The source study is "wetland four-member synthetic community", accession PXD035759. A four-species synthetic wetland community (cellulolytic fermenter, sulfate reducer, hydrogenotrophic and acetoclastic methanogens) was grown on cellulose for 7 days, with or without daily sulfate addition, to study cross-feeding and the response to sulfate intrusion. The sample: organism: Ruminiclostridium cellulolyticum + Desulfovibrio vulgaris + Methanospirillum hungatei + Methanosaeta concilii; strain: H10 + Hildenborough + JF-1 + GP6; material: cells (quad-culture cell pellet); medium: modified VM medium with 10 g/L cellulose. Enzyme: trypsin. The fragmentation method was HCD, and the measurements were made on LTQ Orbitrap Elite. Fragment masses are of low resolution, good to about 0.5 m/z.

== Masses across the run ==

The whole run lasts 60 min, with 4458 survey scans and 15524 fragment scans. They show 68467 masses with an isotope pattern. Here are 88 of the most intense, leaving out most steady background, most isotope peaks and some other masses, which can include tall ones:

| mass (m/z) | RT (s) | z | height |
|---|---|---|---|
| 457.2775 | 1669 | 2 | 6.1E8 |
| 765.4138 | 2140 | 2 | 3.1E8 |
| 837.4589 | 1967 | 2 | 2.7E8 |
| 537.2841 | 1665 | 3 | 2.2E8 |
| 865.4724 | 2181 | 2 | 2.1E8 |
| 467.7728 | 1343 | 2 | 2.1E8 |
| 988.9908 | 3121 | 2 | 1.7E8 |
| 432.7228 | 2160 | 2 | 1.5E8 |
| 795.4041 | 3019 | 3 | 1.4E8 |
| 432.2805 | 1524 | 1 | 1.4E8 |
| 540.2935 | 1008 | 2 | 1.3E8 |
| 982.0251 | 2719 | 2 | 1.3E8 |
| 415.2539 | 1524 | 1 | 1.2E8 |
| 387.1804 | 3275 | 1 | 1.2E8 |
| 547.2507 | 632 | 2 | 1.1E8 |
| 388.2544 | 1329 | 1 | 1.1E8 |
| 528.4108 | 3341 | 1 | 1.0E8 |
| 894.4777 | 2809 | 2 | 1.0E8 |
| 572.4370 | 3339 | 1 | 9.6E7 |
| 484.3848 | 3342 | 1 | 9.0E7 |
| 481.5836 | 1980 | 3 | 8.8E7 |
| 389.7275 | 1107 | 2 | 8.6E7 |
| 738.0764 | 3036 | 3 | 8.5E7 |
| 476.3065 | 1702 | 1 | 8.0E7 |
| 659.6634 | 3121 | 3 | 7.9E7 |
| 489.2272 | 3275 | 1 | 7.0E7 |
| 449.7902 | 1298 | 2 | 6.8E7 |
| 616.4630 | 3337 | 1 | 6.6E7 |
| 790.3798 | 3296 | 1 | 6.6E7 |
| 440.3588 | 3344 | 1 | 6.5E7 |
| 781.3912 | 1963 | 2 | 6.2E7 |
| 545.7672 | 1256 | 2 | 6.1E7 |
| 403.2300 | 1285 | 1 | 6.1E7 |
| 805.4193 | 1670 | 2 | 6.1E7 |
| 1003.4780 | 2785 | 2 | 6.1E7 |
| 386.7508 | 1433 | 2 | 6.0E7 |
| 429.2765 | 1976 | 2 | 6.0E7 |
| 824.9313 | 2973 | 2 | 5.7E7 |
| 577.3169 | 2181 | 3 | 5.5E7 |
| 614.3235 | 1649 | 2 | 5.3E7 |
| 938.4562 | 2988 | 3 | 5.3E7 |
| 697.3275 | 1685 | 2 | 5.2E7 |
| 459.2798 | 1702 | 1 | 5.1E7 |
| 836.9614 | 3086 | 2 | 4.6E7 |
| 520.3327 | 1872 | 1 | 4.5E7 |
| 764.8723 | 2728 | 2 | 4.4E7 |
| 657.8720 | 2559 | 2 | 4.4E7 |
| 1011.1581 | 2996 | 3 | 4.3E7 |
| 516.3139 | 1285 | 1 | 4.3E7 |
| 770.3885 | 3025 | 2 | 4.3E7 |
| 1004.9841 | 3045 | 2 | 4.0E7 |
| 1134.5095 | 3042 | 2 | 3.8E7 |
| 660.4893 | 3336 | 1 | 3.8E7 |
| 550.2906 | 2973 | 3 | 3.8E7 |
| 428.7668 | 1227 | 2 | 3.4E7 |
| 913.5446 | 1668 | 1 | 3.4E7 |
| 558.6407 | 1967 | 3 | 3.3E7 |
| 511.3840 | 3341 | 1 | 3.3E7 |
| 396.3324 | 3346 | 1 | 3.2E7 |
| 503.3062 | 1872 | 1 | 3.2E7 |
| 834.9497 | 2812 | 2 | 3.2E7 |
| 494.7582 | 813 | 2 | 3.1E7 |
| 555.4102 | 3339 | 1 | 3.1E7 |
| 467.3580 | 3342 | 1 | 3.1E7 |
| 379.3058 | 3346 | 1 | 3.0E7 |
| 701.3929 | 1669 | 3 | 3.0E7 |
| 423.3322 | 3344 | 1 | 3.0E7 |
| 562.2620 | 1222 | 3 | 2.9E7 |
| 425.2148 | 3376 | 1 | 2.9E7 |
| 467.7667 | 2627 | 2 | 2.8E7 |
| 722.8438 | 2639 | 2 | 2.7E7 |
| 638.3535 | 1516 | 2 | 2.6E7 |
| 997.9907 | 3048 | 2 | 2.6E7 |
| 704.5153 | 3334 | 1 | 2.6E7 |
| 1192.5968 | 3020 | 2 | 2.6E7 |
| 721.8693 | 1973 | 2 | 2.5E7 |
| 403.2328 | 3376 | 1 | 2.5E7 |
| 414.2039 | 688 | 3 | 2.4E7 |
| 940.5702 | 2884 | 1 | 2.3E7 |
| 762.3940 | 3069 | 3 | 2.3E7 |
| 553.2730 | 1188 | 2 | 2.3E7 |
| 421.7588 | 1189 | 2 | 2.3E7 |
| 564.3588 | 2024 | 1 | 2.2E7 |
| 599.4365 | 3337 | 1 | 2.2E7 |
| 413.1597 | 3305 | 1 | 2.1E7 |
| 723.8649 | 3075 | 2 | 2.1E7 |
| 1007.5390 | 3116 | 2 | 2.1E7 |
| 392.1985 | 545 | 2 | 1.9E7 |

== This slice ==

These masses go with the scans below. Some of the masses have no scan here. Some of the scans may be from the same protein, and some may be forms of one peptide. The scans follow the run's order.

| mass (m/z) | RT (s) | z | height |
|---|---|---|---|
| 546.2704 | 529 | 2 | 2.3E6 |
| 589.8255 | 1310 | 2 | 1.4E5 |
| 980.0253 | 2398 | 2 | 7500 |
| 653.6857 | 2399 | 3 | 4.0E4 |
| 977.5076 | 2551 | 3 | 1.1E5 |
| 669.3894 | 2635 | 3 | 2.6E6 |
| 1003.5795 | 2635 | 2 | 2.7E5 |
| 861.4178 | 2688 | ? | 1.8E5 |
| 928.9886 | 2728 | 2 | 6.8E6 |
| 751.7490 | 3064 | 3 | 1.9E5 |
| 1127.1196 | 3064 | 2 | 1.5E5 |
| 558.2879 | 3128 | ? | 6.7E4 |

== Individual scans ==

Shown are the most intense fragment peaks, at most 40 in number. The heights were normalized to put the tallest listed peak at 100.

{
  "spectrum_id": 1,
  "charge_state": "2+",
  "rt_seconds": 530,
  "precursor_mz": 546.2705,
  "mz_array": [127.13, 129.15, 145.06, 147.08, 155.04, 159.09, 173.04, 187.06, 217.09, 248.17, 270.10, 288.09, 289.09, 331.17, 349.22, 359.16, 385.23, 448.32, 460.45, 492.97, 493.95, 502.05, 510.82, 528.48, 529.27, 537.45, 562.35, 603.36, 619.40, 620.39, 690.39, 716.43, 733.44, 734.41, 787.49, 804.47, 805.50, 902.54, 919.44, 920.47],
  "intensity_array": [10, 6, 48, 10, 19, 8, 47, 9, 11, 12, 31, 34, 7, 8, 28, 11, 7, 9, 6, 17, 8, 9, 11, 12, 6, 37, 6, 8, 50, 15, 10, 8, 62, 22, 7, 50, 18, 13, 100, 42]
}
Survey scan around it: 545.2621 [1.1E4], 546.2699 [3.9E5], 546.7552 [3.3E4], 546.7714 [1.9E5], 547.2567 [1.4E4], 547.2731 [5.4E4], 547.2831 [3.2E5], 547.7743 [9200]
Candidate peptides:
1) ATDANGNVTTK (prob. 99%)
Annotation:
y1-H2O: 129.15
a2: 145.06
y1: 147.08
b2-H2O: 155.04
b2: 173.04
y2: 248.17
b3-H2O: 270.10
b3: 288.09
a4 or y3-H2O: 331.17
y3: 349.22
b4: 359.16
y4: 448.32
y9++: 460.45
y10++: 510.82
precursor-H2O++: 537.45
y5: 562.35
y6: 619.40
y6 iso1: 620.39
y7-NH3: 716.43
y7: 733.44
y7 iso1: 734.41
y8-NH3: 787.49
y8: 804.47
y8 iso1: 805.50
y9: 919.44
y9 iso1: 920.47

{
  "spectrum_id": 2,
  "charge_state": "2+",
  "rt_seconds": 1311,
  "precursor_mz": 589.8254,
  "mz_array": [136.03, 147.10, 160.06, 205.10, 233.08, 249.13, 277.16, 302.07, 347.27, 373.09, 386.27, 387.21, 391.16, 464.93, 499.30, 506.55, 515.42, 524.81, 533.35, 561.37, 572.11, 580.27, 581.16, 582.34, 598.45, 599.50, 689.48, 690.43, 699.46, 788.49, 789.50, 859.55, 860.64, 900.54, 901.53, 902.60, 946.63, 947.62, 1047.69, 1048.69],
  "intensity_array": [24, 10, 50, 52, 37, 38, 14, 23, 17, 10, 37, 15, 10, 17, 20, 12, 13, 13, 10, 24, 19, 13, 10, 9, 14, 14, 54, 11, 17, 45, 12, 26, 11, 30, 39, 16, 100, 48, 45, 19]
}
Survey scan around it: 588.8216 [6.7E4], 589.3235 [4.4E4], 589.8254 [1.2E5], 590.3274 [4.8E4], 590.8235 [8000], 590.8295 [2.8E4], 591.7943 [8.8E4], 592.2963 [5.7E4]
Candidate peptides:
1) MTSAVQTITVK (prob. 99%)
Annotation:
y1: 147.10
a2: 205.10
b2: 233.08
b3-H2O: 302.07
y3: 347.27
b4-H2O: 373.09
b4: 391.16
y9-H2O++: 464.93
y10-H2O++: 515.42
y5: 561.37
y6: 689.48
y6 iso1: 690.43
y7: 788.49
y7 iso1: 789.50
y8: 859.55
y8 iso1: 860.64
y9: 946.63
y9 iso1: 947.62
y10: 1047.69
y10 iso1: 1048.69

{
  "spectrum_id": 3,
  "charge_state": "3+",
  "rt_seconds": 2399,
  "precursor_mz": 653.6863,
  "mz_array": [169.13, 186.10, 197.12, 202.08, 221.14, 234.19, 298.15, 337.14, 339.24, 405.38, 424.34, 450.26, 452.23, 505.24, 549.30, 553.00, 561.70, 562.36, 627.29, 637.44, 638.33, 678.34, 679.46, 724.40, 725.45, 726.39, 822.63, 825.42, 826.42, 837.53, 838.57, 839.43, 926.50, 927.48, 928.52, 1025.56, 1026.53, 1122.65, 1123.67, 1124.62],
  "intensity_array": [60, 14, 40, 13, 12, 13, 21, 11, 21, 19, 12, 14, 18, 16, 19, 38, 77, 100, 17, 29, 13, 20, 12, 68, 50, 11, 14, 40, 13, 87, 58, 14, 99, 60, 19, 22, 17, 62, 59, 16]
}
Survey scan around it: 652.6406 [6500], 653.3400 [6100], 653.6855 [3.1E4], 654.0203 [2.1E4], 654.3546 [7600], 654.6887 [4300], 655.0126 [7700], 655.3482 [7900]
Candidate peptides:
1) AEGKPLAGIPVTFEVSESK (prob. 99%)
Annotation:
y2: 234.19
y4: 450.26
y5: 549.30
y10-H2O++: 553.00
y10++: 561.70
y6: 678.34
b8: 724.40
y7: 825.42
y7 iso1: 826.42
b9: 837.53
b9 iso1: 838.57
y8: 926.50
y8 iso1: 927.48
y9: 1025.56
y9 iso1: 1026.53
y10: 1122.65

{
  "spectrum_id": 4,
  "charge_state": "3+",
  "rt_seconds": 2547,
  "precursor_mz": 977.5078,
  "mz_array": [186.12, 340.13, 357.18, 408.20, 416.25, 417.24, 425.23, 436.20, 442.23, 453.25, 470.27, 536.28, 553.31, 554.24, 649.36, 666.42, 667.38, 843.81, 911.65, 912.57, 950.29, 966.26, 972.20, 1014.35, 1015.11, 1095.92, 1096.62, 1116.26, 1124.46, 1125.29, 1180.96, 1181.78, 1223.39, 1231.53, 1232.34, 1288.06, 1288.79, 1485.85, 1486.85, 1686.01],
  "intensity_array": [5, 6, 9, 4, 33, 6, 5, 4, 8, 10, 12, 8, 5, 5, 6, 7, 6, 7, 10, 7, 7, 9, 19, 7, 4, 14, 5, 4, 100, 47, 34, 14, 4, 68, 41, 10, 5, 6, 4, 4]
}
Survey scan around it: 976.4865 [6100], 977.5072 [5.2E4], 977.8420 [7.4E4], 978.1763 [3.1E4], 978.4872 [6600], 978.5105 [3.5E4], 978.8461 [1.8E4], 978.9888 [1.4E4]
Candidate peptides:
1) ANGNITIGYQNVTVEDTTKPVLSVPGDK (prob. 90%)
Annotation:
b2: 186.12
b4-NH3: 340.13
b4: 357.18
y4: 416.25
y4 iso1: 417.24
a5: 442.23
b5-NH3: 453.25
b5: 470.27
b6-H2O: 553.31
b6-NH3: 554.24
b7-H2O: 666.42
y16++: 843.81
y9: 911.65
y9 iso1: 912.57
y18++: 950.29
y19++: 1014.35
y20++: 1095.92
y21++: 1124.46
y22++: 1180.96
y23++: 1231.53
y24++: 1288.06
y14: 1485.85
y14 iso1: 1486.85
y16: 1686.01

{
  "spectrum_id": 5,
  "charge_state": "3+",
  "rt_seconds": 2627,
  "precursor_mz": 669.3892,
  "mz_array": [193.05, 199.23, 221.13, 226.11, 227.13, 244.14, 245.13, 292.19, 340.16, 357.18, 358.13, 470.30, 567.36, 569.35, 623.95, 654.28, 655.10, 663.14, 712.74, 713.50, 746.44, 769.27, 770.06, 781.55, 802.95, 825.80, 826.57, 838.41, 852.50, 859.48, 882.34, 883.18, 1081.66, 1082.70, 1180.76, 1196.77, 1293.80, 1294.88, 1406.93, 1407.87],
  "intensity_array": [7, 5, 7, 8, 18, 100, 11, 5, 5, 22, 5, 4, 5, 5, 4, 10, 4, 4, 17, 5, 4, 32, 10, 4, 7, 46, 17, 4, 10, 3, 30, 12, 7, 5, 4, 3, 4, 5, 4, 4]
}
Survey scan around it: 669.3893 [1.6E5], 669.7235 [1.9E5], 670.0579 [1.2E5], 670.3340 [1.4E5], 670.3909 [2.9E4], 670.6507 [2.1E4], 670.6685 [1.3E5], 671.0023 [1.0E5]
Candidate peptides:
1) DQIIIVQDTKAPDLVIPK (prob. 99%)
Annotation:
y2-NH3 or b2-NH3: 227.13
y2: 244.14
b5++: 292.19
b3 or y3: 357.18
b4: 470.30
y5: 569.35
y12++: 663.14
y13++: 712.74
y14++: 769.27
y7: 781.55
y15++ or b15++: 825.80
y8: 852.50
y16++ or b16++: 882.34
y10: 1081.66
y10 iso1: 1082.70
y11: 1196.77

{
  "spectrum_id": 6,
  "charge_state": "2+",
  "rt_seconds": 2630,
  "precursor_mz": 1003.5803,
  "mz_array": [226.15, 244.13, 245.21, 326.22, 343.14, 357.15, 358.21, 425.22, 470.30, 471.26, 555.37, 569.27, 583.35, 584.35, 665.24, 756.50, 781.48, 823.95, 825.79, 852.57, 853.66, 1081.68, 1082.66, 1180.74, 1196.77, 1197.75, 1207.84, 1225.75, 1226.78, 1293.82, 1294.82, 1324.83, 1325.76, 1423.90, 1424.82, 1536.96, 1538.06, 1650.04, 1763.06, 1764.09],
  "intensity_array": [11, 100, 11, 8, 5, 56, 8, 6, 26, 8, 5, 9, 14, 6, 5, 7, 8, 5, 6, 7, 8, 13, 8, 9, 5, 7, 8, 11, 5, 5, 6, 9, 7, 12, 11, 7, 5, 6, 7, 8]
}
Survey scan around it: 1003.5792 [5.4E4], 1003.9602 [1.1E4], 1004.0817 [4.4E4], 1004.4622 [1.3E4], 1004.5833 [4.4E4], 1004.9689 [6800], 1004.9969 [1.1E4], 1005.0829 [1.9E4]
Same neutral mass as scan 5, at another charge and at about the same time. Shared peaks include that scan's b4, y7, y8, y10 and y11.
Candidate peptides:
1) DQIIIVQDTKAPDLVIPK (prob. 95%)
Annotation:
b2-H2O or y2-H2O: 226.15
b2 or y2: 244.13
b3: 357.15
b3 iso1: 358.21
b4: 470.30
b4 iso1: 471.26
a5: 555.37
b5: 583.35
b5 iso1: 584.35
y7: 781.48
y8: 852.57
y10: 1081.68
y10 iso1: 1082.66
y11: 1196.77
a11: 1197.75
b11-H2O: 1207.84
b11: 1225.75
b11 iso1: 1226.78
a12: 1294.82
y12: 1324.83
y12 iso1: 1325.76
y13: 1423.90
y13 iso1: 1424.82
y14: 1536.96
y14 iso1: 1538.06

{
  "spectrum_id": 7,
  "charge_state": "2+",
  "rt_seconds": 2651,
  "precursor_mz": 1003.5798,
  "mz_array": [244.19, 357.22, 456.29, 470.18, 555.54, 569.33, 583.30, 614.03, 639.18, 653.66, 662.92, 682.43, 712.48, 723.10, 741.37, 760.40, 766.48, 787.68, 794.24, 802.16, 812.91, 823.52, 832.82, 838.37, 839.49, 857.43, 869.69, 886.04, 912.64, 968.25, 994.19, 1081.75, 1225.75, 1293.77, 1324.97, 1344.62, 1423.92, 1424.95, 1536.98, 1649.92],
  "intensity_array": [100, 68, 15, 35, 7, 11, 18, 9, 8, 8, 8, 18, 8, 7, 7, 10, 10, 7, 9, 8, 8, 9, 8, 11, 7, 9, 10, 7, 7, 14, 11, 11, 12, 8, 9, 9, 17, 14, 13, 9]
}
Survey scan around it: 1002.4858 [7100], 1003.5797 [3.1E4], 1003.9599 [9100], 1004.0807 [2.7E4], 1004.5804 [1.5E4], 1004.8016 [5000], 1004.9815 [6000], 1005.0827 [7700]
The same neutral mass as scan 5, at another charge and at about the same time. Recurring here: scan 5's b4, y5, y10, y12++ and y13++.
Candidate peptides:
1) DQIIIVQDTKAPDLVIPK (prob. 99%)
Annotation:
y2 or b2: 244.19
y3 or b3: 357.22
y4: 456.29
b4: 470.18
a5: 555.54
y5: 569.33
b5: 583.30
y12++: 662.92
b6: 682.43
y13++: 712.48
y10: 1081.75
b11: 1225.75
y12: 1324.97
y13: 1423.92
y13 iso1: 1424.95
y14: 1536.98
y15 or b15: 1649.92

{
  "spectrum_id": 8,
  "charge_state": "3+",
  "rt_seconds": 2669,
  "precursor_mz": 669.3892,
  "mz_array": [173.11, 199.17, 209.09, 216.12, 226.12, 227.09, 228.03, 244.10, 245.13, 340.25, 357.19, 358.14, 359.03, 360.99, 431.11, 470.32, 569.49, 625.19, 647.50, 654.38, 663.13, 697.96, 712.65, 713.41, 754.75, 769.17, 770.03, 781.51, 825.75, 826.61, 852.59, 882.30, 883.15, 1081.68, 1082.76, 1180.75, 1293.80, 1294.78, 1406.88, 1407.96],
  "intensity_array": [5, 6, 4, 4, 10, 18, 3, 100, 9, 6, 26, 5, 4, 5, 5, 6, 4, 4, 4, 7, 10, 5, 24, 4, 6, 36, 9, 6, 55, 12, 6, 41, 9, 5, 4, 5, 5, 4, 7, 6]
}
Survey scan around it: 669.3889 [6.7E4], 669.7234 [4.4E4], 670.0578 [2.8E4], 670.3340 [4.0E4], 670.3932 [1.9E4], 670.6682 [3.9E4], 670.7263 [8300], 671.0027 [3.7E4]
Same precursor as scan 5. Recurring here: scan 5's b4, y5, y7, y8, y10, y12++, y13++ and y14++.
Candidate peptides:
1) DQIIIVQDTKAPDLVIPK (prob. 99%)
Annotation:
a2: 216.12
b2-H2O or y2-H2O: 226.12
b2-NH3 or y2-NH3: 227.09
b2 or y2: 244.10
b3 or y3: 357.19
b4: 470.32
y5: 569.49
y12++: 663.13
y13++: 712.65
y14++: 769.17
y7: 781.51
y15++ or b15++: 825.75
y8: 852.59
y16++ or b16++: 882.30
y10: 1081.68
y10 iso1: 1082.76
y13-NH3: 1406.88
y13-NH3 iso1: 1407.96

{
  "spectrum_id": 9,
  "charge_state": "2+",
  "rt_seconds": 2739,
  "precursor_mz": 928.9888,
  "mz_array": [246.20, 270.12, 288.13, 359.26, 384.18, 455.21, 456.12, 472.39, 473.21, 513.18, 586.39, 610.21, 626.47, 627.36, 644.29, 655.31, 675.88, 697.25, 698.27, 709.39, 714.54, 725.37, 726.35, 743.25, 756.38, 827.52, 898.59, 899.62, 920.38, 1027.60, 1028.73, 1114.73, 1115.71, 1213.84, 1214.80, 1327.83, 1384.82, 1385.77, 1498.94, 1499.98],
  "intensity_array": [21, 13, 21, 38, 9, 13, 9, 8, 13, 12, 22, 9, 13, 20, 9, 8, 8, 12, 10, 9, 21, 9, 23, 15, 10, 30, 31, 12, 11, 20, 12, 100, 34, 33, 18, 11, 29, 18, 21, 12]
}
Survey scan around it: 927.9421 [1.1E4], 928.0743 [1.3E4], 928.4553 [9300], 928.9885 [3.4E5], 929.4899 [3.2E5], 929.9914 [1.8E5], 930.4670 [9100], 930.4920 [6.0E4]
Candidate peptides:
1) ATDANGNVSEALQNIIVK (prob. 99%)
Annotation:
y2: 246.20
b3-H2O: 270.12
b3: 288.13
y3: 359.26
b5-H2O: 455.21
y4: 472.39
b5: 473.21
b6-NH3: 513.18
y5: 586.39
b7-NH3: 627.36
b7: 644.29
y6: 714.54
b8-H2O: 725.37
b8-NH3: 726.35
b8: 743.25
y7: 827.52
y8: 898.59
y8 iso1: 899.62
y9: 1027.60
y9 iso1: 1028.73
y10: 1114.73
y10 iso1: 1115.71
y11: 1213.84
y11 iso1: 1214.80
y12: 1327.83
y13: 1384.82
y13 iso1: 1385.77
y14: 1498.94
y14 iso1: 1499.98

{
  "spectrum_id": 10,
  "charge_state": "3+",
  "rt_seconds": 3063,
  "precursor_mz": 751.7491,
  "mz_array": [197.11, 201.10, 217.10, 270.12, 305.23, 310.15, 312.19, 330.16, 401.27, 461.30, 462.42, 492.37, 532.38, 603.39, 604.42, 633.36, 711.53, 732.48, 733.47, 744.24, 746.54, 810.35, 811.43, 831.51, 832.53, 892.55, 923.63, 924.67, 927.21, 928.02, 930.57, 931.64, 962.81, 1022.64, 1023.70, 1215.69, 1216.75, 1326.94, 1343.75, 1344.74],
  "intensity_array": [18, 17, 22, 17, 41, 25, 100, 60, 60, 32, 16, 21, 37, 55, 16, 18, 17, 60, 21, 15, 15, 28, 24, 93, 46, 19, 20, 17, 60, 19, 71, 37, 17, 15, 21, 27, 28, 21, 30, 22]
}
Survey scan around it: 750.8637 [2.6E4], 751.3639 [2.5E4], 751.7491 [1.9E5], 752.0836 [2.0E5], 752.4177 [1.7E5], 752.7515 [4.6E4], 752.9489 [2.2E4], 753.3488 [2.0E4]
Candidate peptides:
1) DTIAPVLTVQGDIVVEAAGVGTK (prob. 99%)
Annotation:
b4++: 201.10
b2: 217.10
y3: 305.23
b3-H2O: 312.19
b3: 330.16
b4: 401.27
y5: 461.30
y6: 532.38
y7: 603.39
y7 iso1: 604.42
y8: 732.48
y8 iso1: 733.47
y9: 831.51
y9 iso1: 832.53
b9-H2O: 892.55
y19++: 927.21
y10: 930.57
y10 iso1: 931.64
y20++: 962.81
y13: 1215.69
y14: 1343.75
y14 iso1: 1344.74

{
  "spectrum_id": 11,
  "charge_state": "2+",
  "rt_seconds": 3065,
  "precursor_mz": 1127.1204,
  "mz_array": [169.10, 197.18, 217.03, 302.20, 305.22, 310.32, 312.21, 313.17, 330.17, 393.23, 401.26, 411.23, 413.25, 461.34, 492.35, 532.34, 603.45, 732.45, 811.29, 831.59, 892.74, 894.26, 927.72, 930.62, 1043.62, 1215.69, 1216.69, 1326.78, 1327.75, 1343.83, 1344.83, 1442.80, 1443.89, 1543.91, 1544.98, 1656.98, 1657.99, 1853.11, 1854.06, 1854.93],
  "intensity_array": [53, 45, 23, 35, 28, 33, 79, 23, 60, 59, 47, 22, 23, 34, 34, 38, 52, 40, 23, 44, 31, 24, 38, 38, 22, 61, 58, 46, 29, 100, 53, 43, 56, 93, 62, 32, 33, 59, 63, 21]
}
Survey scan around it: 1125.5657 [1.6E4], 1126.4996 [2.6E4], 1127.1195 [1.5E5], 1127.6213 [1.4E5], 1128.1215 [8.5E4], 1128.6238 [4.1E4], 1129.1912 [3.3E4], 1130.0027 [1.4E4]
Same neutral mass as scan 10, at another charge and at about the same time. The peaks in common include that scan's y5, y6, y7, y8, y9, y10, y13 and y14.
Candidate peptides:
1) DTIAPVLTVQGDIVVEAAGVGTK (prob. 99%)
Annotation:
b2: 217.03
a3: 302.20
y3: 305.22
b3-H2O: 312.21
b3: 330.17
b4: 401.26
y5: 461.34
y6: 532.34
y7: 603.45
y8: 732.45
y9: 831.59
y10: 930.62
y11: 1043.62
y13: 1215.69
y13 iso1: 1216.69
y14-NH3: 1326.78
y14-NH3 iso1: 1327.75
y14: 1343.83
y14 iso1: 1344.83
y15: 1442.80
y16: 1543.91
y16 iso1: 1544.98
y17: 1656.98
y17 iso1: 1657.99
y19: 1853.11
y19 iso1: 1854.06

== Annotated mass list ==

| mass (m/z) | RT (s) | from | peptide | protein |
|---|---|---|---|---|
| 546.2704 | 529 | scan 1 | ATDANGNVTTK | Type 3a cellulose-binding domain protein (B8I218) |
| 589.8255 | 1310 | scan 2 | MTSAVQTITVK | Type 3a cellulose-binding domain protein (B8I218) |
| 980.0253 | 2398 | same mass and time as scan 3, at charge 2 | AEGKPLAGIPVTFEVSESK | Type 3a cellulose-binding domain protein (B8I218) |
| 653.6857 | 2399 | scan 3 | AEGKPLAGIPVTFEVSESK | Type 3a cellulose-binding domain protein (B8I218) |
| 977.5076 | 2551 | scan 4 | ANGNITIGYQNVTVEDTTKPVLSVPGDK | Type 3a cellulose-binding domain protein (B8I218) |
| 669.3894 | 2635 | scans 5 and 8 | DQIIIVQDTKAPDLVIPK | Type 3a cellulose-binding domain protein (B8I218) |
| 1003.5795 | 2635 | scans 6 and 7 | DQIIIVQDTKAPDLVIPK | Type 3a cellulose-binding domain protein (B8I218) |
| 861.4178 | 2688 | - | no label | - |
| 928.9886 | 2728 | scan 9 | ATDANGNVSEALQNIIVK | Type 3a cellulose-binding domain protein (B8I218) |
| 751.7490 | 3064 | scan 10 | DTIAPVLTVQGDIVVEAAGVGTK | Type 3a cellulose-binding domain protein (B8I218) |
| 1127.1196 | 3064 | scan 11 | DTIAPVLTVQGDIVVEAAGVGTK | Type 3a cellulose-binding domain protein (B8I218) |
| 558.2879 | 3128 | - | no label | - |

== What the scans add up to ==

- Scans 1, 2, 3, 4, 5, 6, 7, 8, 9, 10 and 11: 7 peptides of Type 3a cellulose-binding domain protein (Ccel_1491, B8I218). These scans cover residues 102-120, 526-559, 669-697, 899-926 and 1046-1063 of its 2344 residues.